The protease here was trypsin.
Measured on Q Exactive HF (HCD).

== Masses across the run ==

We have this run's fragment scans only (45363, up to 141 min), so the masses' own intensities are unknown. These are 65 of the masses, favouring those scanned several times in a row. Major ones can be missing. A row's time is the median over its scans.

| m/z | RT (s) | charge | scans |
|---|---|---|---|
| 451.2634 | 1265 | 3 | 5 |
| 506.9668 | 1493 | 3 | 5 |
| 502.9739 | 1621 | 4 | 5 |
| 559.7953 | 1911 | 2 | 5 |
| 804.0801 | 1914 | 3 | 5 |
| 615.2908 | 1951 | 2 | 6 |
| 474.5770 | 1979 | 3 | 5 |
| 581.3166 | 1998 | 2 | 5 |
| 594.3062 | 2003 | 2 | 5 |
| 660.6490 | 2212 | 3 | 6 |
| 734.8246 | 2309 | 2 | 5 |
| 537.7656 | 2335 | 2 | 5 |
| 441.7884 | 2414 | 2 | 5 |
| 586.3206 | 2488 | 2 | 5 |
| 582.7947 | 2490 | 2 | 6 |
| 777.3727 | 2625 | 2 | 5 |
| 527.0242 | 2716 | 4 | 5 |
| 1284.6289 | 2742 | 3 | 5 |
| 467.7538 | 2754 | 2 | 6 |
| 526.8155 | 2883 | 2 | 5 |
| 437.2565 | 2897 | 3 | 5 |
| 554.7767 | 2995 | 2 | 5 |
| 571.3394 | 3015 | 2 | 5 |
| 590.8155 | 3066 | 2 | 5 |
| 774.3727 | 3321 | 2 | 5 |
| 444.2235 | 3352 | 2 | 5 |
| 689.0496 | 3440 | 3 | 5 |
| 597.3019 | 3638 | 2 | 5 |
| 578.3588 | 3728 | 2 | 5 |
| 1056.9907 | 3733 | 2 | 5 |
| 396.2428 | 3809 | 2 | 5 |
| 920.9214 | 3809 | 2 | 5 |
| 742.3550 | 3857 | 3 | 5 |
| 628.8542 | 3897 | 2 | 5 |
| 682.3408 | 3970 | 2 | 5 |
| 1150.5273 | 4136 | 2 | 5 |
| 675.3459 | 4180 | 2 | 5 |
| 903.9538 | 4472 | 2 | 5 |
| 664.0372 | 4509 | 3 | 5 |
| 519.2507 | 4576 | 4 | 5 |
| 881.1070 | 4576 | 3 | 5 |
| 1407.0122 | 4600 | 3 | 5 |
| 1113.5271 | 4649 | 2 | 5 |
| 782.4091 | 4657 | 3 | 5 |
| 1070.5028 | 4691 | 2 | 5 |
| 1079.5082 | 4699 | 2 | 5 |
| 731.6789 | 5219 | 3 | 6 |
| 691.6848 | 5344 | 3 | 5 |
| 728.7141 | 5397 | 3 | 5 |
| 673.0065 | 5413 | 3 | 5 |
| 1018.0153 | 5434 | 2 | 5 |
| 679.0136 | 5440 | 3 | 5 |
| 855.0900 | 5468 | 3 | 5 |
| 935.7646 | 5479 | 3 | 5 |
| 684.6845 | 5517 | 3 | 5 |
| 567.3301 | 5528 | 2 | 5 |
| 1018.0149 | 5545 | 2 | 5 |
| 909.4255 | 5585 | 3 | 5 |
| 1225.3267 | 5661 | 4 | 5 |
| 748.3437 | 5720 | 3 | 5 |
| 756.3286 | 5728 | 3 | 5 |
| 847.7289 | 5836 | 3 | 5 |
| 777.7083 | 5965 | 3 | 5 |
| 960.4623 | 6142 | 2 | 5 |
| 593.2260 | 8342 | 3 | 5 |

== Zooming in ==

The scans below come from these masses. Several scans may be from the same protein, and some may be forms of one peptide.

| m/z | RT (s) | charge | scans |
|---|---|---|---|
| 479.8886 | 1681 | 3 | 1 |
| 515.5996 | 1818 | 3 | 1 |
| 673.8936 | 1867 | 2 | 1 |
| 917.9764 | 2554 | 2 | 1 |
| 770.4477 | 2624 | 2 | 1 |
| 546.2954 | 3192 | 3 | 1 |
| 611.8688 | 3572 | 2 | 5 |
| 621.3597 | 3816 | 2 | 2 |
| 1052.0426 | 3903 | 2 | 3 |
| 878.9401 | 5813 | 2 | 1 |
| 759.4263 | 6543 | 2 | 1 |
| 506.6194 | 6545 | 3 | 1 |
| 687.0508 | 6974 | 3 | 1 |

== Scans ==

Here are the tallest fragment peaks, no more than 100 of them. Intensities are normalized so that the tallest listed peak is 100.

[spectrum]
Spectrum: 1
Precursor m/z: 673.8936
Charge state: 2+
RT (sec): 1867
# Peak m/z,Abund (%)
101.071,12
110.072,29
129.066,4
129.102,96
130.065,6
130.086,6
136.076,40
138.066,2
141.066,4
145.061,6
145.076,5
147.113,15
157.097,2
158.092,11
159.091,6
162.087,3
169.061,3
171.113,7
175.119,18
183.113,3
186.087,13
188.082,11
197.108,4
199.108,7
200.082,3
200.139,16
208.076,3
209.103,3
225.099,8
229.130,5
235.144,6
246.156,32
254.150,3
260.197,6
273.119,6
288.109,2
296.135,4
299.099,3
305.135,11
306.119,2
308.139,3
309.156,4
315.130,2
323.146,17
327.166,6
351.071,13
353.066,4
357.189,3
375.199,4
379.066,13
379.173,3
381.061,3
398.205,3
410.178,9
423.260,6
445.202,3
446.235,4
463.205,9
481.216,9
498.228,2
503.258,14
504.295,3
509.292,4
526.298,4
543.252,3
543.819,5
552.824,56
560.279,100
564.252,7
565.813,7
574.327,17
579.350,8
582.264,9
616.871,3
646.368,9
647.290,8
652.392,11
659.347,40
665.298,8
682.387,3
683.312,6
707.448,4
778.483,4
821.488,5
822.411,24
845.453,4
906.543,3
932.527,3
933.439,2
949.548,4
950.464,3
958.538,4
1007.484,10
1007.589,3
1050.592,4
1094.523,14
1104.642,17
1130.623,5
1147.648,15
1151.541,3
Ion assignments: 101.071 = immonium Q, 129.102 = y1-H2O, 130.086 = y1-NH3, 136.076 = immonium Y, 147.113 = y1, 183.113 = b2-NH3, 200.139 = b2, 260.197 = y2, 423.260 = y3, 526.298 = b5, 565.813 = y10-NH3^2, 574.327 = y10^2, 579.350 = y5, 821.488 = y7, 932.527 = y8-NH3, 949.548 = y8, 1050.592 = y9, 1130.623 = y10-NH3, 1147.648 = y10
Possible peptides:
#1 AKPTQAK(+43.01)GVYIK 0.75
#2 something unlisted 0.25

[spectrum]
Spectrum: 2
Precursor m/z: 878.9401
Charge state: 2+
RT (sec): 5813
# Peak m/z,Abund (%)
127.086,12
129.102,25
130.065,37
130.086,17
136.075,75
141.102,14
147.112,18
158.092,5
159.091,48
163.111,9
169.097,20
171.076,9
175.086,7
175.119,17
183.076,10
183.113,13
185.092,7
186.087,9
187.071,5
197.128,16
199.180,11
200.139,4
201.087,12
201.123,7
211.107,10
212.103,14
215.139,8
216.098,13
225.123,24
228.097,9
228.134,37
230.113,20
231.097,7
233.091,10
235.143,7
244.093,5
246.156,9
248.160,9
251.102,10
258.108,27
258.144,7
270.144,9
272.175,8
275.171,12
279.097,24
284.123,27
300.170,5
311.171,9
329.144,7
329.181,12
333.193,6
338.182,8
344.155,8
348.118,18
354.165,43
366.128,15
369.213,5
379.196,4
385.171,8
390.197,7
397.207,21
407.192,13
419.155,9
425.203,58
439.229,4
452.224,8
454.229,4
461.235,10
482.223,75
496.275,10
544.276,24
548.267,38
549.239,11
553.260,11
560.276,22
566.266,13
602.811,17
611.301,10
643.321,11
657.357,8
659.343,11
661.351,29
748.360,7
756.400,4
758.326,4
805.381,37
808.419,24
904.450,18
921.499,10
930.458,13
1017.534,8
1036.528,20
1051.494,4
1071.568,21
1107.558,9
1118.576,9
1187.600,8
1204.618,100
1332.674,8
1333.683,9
Ion assignments: 129.102 = y1-H2O, 130.086 = y1-NH3, 147.112 = y1, 197.128 = a2, 225.123 = b2, 258.108 = int EAG, 258.144 = y2-NH3, 275.171 = y2, 284.123 = int PAD, 329.144 = int EAGA, 354.165 = b3, 390.197 = y3, 397.207 = a4, 407.192 = b4-H2O, 425.203 = b4, 454.229 = a5, 461.235 = y4, 482.223 = b5, 544.276 = int PADLF, 548.267 = y5, 553.260 = b6, 602.811 = y11^2, 657.357 = int PADLFI, 661.351 = y6, 808.419 = y7, 921.499 = y8, 1036.528 = y9, 1107.558 = y10, 1187.600 = y11-NH3, 1204.618 = y11, 1332.674 = y13, 1333.683 = y13 isotope
Possible peptides:
#1 (-17.03)-QIEAGAPADLFISADQK 0.99

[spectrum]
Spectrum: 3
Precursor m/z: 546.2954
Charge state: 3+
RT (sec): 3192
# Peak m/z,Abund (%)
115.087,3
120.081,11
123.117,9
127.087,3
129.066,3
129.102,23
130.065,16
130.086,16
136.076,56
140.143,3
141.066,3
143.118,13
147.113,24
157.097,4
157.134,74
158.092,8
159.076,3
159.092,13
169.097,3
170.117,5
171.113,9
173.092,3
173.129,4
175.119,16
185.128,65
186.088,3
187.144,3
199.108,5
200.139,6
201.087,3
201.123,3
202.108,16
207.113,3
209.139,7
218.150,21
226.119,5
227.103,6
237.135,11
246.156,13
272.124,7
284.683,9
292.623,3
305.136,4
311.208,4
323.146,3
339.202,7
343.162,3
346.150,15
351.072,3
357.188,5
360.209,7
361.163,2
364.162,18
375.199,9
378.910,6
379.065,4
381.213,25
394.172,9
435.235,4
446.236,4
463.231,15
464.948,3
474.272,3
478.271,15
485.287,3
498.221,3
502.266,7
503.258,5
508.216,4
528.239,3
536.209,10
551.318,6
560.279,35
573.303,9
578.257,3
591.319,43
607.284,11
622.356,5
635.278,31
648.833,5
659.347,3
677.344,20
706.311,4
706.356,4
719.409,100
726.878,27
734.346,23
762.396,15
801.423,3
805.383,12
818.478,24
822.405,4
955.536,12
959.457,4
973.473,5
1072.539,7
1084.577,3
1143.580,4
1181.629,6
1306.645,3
Ion assignments: 129.066 = int AG, 129.102 = y1-H2O, 130.086 = y1-NH3, 136.076 = immonium Y, 143.118 = int AV-CO, 147.113 = y1, 157.097 = int VG, 157.134 = a2, 169.097 = int PA, 171.113 = int AV, 185.128 = b2, 199.108 = int PE-CO, 200.139 = y2-H2O, 201.123 = y2-NH3, 209.139 = int HV-CO, 218.150 = y2, 226.119 = int PAG, 227.103 = int PE, 237.135 = int HV, 272.124 = int VGD, 339.202 = int PAGI, 343.162 = int AVGD, 346.150 = int PEH-H2O, 360.209 = y7^2, 364.162 = int PEH, 381.213 = y3, 463.231 = int PEHV, 478.271 = y9^2, 502.266 = int PAGIY, 551.318 = y5, 560.279 = int PEHVP, 573.303 = int PAGIYA, 591.319 = y11^2, 622.356 = y6, 648.833 = y12^2, 677.344 = y13^2, 719.409 = y7, 726.878 = y14^2, 762.396 = y15^2, 818.478 = y8, 955.536 = y9, 1084.577 = y10, 1143.580 = b12, 1181.629 = y11
Possible peptides:
#1 LAVGDPEHVPAGIYAK 0.99

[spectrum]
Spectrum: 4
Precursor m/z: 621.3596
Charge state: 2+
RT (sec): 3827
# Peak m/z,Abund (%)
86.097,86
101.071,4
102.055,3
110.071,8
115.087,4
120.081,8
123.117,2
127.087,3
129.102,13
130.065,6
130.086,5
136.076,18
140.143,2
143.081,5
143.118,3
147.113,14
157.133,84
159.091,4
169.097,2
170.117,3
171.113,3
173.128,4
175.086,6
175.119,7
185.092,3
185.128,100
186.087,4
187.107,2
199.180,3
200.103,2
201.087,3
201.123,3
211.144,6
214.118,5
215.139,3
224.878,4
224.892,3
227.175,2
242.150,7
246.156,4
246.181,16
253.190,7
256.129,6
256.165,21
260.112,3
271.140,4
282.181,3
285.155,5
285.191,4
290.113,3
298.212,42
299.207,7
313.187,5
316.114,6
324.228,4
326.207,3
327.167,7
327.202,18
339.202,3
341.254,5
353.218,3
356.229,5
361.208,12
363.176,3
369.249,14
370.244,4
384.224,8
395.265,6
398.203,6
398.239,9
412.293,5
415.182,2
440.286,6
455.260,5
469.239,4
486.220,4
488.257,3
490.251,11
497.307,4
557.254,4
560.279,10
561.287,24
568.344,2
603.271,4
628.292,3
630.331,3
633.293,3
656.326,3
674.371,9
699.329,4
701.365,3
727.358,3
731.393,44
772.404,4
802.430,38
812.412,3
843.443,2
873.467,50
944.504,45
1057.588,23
Ion assignments: 86.097 = immonium L/I, 102.055 = immonium E, 115.087 = int AA-CO, 129.102 = y1-H2O, 130.086 = y1-NH3, 143.081 = int AA, 143.118 = int GI-CO, 147.113 = y1, 157.133 = a2, 171.113 = int GI, 185.128 = b2, 199.180 = int IL-CO, 200.103 = int AAG, 201.087 = int AE, 214.118 = int AAA, 227.175 = int IL, 242.150 = int AGI, 246.181 = y2, 256.165 = int LAA, 271.140 = int AAAG, 298.212 = b3, 313.187 = int AAGI, 316.114 = int AEN(+0.98), 327.202 = int LAAA, 341.254 = a4, 361.208 = y3, 369.249 = b4, 412.293 = a5, 415.182 = int AEN(+0.98)V, 440.286 = b5, 490.251 = y4, 561.287 = y5, 568.344 = b7, 674.371 = y6, 731.393 = y7, 802.430 = y8, 873.467 = y9, 944.504 = y10, 1057.588 = y11
Possible peptides:
#1 AILAAAGIAEN(+0.98)VK 0.99

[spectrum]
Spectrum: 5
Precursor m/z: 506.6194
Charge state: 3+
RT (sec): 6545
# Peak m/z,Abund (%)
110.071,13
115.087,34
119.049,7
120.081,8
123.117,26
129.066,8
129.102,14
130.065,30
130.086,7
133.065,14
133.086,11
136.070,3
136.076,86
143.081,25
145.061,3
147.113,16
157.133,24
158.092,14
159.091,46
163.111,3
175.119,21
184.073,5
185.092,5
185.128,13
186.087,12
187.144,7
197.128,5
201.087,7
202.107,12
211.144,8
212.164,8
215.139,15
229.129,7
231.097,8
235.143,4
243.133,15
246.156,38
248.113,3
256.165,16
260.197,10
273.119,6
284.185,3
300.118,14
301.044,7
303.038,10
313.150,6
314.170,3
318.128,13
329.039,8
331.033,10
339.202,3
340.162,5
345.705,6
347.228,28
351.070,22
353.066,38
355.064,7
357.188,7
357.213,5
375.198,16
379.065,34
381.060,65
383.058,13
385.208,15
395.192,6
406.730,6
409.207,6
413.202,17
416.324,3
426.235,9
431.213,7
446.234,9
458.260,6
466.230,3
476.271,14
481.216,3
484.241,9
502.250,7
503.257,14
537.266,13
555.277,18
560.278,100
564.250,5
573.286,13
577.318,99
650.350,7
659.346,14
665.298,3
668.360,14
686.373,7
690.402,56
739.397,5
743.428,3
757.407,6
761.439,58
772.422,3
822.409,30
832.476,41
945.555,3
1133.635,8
Ion assignments: 115.087 = a2, 129.102 = y1-H2O, 130.086 = y1-NH3, 143.081 = b2, 147.113 = y1, 256.165 = b3, 260.197 = y2, 300.118 = int EST-H2O, 314.170 = int ALE, 318.128 = int EST, 345.705 = y6^2, 347.228 = y3, 357.213 = a4, 385.208 = b4, 431.213 = int LEST, 458.260 = y4-H2O, 476.271 = y4, 555.277 = b6-H2O, 573.286 = b6, 577.318 = y5, 668.360 = b7-H2O, 686.373 = b7, 690.402 = y6, 739.397 = b8-H2O, 743.428 = y7-H2O, 757.407 = b8, 761.439 = y7, 832.476 = y8, 945.555 = y9, 1133.635 = y11
Possible peptides:
#1 AALESTLAAITESLK 0.99

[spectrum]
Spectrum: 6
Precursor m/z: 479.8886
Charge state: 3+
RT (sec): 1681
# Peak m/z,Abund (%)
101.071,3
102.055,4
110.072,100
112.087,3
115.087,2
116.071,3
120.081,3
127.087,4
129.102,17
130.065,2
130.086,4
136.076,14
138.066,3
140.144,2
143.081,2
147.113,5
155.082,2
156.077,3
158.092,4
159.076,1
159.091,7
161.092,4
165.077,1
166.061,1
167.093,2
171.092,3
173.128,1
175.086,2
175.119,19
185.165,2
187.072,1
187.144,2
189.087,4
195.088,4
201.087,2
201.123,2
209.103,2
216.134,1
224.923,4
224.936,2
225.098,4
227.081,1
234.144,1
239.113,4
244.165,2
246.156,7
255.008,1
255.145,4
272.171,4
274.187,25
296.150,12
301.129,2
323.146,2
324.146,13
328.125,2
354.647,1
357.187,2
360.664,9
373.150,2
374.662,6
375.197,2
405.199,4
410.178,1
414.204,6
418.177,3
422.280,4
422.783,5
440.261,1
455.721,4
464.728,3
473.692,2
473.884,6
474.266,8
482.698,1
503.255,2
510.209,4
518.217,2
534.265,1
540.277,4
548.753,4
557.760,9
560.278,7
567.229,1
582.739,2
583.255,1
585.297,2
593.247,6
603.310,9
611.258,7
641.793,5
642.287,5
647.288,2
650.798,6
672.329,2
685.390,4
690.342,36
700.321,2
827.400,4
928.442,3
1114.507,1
Ion assignments: 102.055 = immonium E, 110.072 = immonium H, 112.087 = immonium R-NH3, 158.092 = y1-NH3, 159.076 = int GE-CO, 159.091 = immonium W, 175.119 = y1, 187.072 = int GE, 201.087 = int EA, 225.098 = int HS, 239.113 = int TH, 274.187 = y2, 296.150 = a2, 324.146 = b2, 373.150 = int WGE, 374.662 = b6^2, 405.199 = y7-H2O^2, 414.204 = y7^2, 418.177 = b7^2, 455.721 = y8-H2O^2, 464.728 = y8^2, 473.692 = b8-H2O^2, 473.884 = parent-H2O^3, 474.266 = y4, 482.698 = b8^2, 510.209 = b4, 518.217 = b9^2, 548.753 = y10-H2O^2, 557.760 = y10^2, 582.739 = b10^2, 585.297 = y5-H2O, 593.247 = b5-H2O, 603.310 = y5, 611.258 = b5, 641.793 = y11-H2O^2, 642.287 = y11-NH3^2, 650.798 = y11^2, 672.329 = y6-H2O, 690.342 = y6, 827.400 = y7, 928.442 = y8, 1114.507 = y10
Possible peptides:
#1 HWGETHSEAEVR 0.99

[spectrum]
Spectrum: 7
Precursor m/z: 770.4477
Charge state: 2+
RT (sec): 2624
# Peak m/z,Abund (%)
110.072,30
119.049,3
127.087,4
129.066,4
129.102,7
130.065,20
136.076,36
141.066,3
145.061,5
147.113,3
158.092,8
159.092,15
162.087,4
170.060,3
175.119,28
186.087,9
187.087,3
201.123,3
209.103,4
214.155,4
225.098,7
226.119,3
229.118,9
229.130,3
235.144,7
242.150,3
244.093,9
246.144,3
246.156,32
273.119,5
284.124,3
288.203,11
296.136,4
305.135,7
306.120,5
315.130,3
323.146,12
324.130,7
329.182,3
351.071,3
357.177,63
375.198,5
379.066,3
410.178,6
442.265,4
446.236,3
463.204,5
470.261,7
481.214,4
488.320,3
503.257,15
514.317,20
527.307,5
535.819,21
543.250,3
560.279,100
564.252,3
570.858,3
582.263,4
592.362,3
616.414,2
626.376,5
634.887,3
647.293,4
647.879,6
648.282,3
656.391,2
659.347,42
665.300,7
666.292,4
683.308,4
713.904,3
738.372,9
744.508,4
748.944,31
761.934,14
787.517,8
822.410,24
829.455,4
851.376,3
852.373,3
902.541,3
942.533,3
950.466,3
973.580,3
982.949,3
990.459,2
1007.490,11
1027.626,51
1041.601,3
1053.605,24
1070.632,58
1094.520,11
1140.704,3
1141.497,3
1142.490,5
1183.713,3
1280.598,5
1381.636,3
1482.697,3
Ion assignments: 158.092 = y1-NH3, 175.119 = y1, 201.123 = a2, 229.118 = b2, 284.124 = int PAD, 288.203 = y2, 329.182 = a3, 357.177 = b3, 442.265 = a4, 470.261 = b4, 488.320 = y4, 527.307 = y9-NH3^2, 535.819 = y9^2, 592.362 = y10^2, 616.414 = y5, 647.879 = y11-NH3^2, 656.391 = y11^2, 713.904 = y12^2, 761.934 = parent-NH3^2, 787.517 = y6, 902.541 = y7, 973.580 = y8, 1053.605 = y9-NH3, 1070.632 = y9, 1183.713 = y10
Possible peptides:
#1 LDQLPADK(+43.01)KTVLR 0.80
#2 something unlisted 0.20

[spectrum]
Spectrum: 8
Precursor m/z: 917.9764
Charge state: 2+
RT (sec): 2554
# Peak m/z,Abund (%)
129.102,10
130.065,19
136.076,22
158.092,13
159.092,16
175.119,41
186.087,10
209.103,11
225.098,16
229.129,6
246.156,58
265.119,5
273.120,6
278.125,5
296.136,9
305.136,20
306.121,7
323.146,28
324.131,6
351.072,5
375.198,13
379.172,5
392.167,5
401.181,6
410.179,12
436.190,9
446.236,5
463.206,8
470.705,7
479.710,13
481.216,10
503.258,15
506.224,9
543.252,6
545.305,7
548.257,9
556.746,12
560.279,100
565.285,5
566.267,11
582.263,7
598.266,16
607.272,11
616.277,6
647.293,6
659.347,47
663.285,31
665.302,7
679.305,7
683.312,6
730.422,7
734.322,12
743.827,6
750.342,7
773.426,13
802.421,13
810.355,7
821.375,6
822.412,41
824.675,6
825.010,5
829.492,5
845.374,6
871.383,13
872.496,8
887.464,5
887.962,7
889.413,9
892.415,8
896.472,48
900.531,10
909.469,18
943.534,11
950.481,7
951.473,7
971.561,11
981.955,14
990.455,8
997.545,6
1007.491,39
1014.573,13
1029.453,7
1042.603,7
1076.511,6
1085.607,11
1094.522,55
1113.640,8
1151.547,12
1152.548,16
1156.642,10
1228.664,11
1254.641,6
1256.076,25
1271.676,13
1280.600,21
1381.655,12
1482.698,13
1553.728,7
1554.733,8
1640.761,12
Ion assignments: 136.076 = immonium Y, 158.092 = y1-NH3, 175.119 = y1, 265.119 = b2, 273.120 = int TGN, 375.198 = y3, 545.305 = y5, 560.279 = b12^2, 679.305 = b6, 750.342 = b7, 773.426 = y7, 821.375 = b8, 822.412 = b17-NH3^2, 872.496 = y8, 892.415 = b9, 909.469 = parent-NH3^2, 943.534 = y9, 997.545 = y10-NH3, 1014.573 = y10, 1085.607 = y11, 1156.642 = y12, 1254.641 = y13-NH3, 1271.676 = y13
Possible peptides:
#1 YTGNKDAAAAVGK(+43.01)AVAER 0.80
#2 something unlisted 0.20

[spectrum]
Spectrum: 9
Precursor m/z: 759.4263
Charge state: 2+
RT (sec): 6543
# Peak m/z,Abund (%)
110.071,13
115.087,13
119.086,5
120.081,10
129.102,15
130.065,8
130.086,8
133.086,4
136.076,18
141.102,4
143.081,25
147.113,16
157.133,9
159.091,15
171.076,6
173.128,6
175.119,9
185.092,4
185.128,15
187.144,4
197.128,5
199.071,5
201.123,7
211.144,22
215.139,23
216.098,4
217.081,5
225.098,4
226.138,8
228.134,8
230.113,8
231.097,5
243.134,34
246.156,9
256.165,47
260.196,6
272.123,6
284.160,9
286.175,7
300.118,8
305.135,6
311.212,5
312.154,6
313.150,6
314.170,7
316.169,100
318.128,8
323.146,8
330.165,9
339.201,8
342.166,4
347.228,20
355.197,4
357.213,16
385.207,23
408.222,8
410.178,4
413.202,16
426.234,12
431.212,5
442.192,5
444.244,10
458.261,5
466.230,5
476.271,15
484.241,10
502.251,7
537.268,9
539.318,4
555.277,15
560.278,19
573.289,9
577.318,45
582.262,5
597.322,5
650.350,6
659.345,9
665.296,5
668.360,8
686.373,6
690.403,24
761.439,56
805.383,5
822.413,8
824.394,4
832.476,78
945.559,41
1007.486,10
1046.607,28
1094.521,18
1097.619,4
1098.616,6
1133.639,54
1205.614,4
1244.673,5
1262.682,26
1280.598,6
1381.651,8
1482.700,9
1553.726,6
Same neutral mass as scan 5, at another charge and at about the same time. Recurring here: scan 5's y3, y4, y5, y6, y7, y8, y9 and y11.
Ion assignments: 115.087 = a2, 129.102 = y1-H2O, 130.086 = y1-NH3, 143.081 = b2, 147.113 = y1, 157.133 = int AL-CO, 173.128 = int SL-CO, 185.128 = int AL, 187.144 = int TL-CO, 197.128 = int TL-H2O, 199.071 = int ES-H2O, 201.123 = int SL, 215.139 = int TL, 217.081 = int ES, 231.097 = int TE, 243.134 = int LE, 256.165 = b3, 260.196 = y2, 286.175 = int TLA, 300.118 = int EST-H2O, 312.154 = int LES-H2O, 314.170 = int ALE, 318.128 = int EST, 330.165 = int LES, 347.228 = y3, 357.213 = a4, 385.207 = b4, 431.212 = int LEST, 458.261 = y4-H2O, 476.271 = y4, 555.277 = b6-H2O, 573.289 = b6, 577.318 = y5, 668.360 = b7-H2O, 686.373 = b7, 690.403 = y6, 761.439 = y7, 832.476 = y8, 945.559 = y9, 1046.607 = y10, 1133.639 = y11, 1244.673 = y12-H2O, 1262.682 = y12
Possible peptides:
#1 AALESTLAAITESLK 0.99

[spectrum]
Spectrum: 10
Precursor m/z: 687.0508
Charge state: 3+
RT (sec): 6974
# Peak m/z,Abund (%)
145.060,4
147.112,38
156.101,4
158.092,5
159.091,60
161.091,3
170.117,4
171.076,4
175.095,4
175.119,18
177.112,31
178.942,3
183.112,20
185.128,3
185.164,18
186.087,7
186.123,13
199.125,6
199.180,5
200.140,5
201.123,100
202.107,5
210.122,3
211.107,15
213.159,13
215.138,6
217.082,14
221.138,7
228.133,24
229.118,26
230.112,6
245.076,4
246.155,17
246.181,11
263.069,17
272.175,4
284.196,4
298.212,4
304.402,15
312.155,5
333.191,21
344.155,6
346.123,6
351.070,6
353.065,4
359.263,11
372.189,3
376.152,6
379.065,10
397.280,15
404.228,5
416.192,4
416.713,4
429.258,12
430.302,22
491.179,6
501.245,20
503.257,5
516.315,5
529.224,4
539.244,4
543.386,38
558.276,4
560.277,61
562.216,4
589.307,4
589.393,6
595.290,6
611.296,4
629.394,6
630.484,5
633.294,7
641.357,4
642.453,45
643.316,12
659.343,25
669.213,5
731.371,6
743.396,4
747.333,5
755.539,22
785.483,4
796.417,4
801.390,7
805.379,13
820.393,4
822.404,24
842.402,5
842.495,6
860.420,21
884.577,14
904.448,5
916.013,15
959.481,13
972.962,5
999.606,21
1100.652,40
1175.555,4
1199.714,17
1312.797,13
Ion assignments: 147.112 = y1, 185.128 = int IA, 185.164 = int LV-CO, 186.123 = int GK, 201.123 = a2, 211.107 = b2-H2O, 213.159 = int LV, 217.082 = int TD, 229.118 = b2, 245.076 = int DE, 246.181 = y2, 263.069 = int M(+15.99)D, 284.196 = int VIA, 298.212 = int IAL, 312.155 = b3-CH4SO, 346.123 = int TDE, 359.263 = y3, 372.189 = int DAGK, 376.152 = b3, 397.280 = int LVIA, 430.302 = y4, 491.179 = b4, 543.386 = y5, 562.216 = b5, 642.453 = y6, 747.333 = b7, 755.539 = y7, 796.417 = b8-CH4SO, 842.402 = b8-H2O, 842.495 = y16^2, 860.420 = b8, 884.577 = y8, 916.013 = y17^2, 959.481 = b9, 999.606 = y9, 1100.652 = y10, 1175.555 = b11, 1199.714 = y11, 1312.797 = y12
Possible peptides:
#1 DIM(+15.99)DAGKLVTDELVIALVK 0.99

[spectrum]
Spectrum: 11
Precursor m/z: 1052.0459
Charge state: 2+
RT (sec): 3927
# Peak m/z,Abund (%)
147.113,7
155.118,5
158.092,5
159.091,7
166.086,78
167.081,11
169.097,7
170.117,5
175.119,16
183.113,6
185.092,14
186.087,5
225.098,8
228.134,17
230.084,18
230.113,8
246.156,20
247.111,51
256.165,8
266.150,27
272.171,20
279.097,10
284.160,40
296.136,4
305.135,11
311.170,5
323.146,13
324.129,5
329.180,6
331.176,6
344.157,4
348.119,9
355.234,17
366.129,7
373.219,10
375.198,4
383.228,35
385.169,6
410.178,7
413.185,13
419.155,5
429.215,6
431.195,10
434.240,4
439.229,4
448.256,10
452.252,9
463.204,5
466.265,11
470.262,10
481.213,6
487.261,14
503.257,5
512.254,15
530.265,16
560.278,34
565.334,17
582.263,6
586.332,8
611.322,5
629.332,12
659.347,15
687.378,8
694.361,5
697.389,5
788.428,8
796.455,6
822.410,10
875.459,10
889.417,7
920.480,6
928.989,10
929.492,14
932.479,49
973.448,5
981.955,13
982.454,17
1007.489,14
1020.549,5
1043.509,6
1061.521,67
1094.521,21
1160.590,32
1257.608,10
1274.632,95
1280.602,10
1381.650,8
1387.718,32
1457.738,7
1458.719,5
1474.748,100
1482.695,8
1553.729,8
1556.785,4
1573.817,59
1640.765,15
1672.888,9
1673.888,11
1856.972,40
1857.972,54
Ion assignments: 158.092 = y1-NH3, 167.081 = int PS-H2O, 175.119 = y1, 183.113 = b2-CH4SO, 185.092 = int PS, 228.134 = int IN, 247.111 = b2, 266.150 = int PSV-H2O, 272.171 = y2, 284.160 = int PSV, 373.219 = y3, 383.228 = int PSVV, 413.185 = b4-H2O, 431.195 = b4, 466.265 = b5-CH4SO, 470.262 = int PSVVS, 487.261 = y4, 512.254 = b5-H2O, 530.265 = b5, 565.334 = b6-CH4SO, 586.332 = y5, 611.322 = b6-H2O, 629.332 = b6, 687.378 = y6, 694.361 = y13^2, 788.428 = y7, 875.459 = y8, 920.480 = y18-NH3^2, 928.989 = y18^2, 929.492 = y18^2 isotope, 932.479 = y9, 1061.521 = y10, 1160.590 = y11, 1257.608 = y12-NH3, 1274.632 = y12, 1387.718 = y13, 1474.748 = y14, 1556.785 = y15-NH3, 1573.817 = y15, 1672.888 = y16, 1673.888 = y16 isotope, 1856.972 = y18, 1857.972 = y18 isotope
Possible peptides:
#1 VM(+15.99)PSVVSINVEGSTTVNTPR 0.99

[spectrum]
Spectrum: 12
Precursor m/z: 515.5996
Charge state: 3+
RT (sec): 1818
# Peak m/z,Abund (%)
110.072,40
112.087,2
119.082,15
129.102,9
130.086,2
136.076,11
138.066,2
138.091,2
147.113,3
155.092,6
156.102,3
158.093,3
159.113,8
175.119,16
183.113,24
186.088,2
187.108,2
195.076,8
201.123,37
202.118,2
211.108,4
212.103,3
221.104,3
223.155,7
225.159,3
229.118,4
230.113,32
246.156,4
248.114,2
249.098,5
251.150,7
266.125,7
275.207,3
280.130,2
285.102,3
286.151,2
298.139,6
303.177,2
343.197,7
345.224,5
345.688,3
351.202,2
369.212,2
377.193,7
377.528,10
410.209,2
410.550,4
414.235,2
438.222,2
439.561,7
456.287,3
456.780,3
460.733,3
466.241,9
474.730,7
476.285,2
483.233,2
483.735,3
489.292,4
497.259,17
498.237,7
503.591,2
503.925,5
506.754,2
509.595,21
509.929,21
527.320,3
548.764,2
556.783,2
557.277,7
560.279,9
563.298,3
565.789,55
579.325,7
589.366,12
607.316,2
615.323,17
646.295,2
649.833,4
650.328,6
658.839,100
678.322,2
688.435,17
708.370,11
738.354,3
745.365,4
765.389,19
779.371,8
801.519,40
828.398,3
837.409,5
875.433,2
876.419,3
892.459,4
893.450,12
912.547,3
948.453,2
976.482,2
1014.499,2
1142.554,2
Ion assignments: 110.072 = immonium H, 112.087 = immonium R-NH3, 136.076 = immonium Y, 158.093 = y1-NH3, 159.113 = int VS-CO, 175.119 = y1, 187.108 = int VS, 201.123 = a2, 211.108 = b2-H2O, 229.118 = b2, 286.151 = y2-NH3, 298.139 = b3-H2O, 303.177 = y2, 345.688 = b6-H2O^2, 410.209 = b7-H2O^2, 410.550 = y9^3, 439.561 = y10^3, 466.241 = y3, 474.730 = b8-H2O^2, 483.735 = b8^2, 497.259 = y7^2, 509.595 = parent-H2O^3, 509.929 = parent-H2O^3 isotope, 556.783 = y8-H2O^2, 557.277 = y8-NH3^2, 565.789 = y8^2, 579.325 = y4, 615.323 = y9^2, 649.833 = y10-H2O^2, 650.328 = y10-NH3^2, 658.839 = y10^2, 948.453 = b8-H2O, 976.482 = y7-NH3
Possible peptides:
#1 EVSVHREEIYQR 0.99
Probably co-isolated: HQGTFDVAR, 2+, precursor 515.76. Ions: 246.156 = y2, 266.125 = b2, 345.224 = y3, 607.316 = y5, 708.370 = y6, 765.389 = y7, 893.450 = y8

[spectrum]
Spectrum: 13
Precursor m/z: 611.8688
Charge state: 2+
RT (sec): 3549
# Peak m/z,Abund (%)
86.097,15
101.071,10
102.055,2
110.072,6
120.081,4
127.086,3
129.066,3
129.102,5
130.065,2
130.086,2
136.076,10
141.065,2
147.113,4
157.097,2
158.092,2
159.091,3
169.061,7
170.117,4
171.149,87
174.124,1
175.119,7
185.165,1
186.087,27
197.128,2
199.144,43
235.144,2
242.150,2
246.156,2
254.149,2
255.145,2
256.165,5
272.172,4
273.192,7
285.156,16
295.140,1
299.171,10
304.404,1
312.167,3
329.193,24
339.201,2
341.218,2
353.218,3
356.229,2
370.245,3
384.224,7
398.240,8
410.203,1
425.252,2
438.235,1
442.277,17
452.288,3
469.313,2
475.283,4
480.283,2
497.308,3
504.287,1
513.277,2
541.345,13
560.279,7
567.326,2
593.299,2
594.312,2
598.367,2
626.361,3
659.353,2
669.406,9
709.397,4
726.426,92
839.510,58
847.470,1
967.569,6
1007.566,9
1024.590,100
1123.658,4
Ion assignments: 86.097 = immonium L/I, 101.071 = immonium Q, 129.102 = int VG-CO, 157.097 = int VG, 158.092 = y1-NH3, 171.149 = a2, 175.119 = y1, 186.087 = int GQ, 199.144 = b2, 242.150 = int QL, 255.145 = y2-NH3, 256.165 = b3, 272.172 = y2, 285.156 = int VGQ, 299.171 = int GQL, 312.167 = y3-NH3, 329.193 = y3, 341.218 = int QVL, 356.229 = a4, 384.224 = b4, 398.240 = int VGQL, 425.252 = y4-NH3, 442.277 = y4, 469.313 = a5, 480.283 = b5-NH3, 497.308 = b5, 504.287 = y10-NH3^2, 541.345 = y5, 669.406 = y6, 709.397 = y7-NH3, 726.426 = y7, 839.510 = y8, 967.569 = y9, 1007.566 = y10-NH3, 1024.590 = y10, 1123.658 = y11
Possible peptides:
#1 VVGQLGQVLGPR 0.99

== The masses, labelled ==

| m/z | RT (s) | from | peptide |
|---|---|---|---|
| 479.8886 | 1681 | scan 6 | HWGETHSEAEVR |
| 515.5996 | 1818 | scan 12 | EVSVHREEIYQR |
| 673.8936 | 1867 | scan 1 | AKPTQAK(+43.01)GVYIK (uncertain) |
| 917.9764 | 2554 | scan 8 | YTGNKDAAAAVGK(+43.01)AVAER (uncertain) |
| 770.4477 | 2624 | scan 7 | LDQLPADK(+43.01)KTVLR (uncertain) |
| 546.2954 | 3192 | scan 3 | LAVGDPEHVPAGIYAK |
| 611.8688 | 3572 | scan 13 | VVGQLGQVLGPR |
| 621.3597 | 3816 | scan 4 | AILAAAGIAEN(+0.98)VK |
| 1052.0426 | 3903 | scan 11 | VM(+15.99)PSVVSINVEGSTTVNTPR |
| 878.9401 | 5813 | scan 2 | (-17.03)-QIEAGAPADLFISADQK |
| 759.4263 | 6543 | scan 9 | AALESTLAAITESLK |
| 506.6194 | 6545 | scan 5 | AALESTLAAITESLK |
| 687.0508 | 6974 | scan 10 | DIM(+15.99)DAGKLVTDELVIALVK |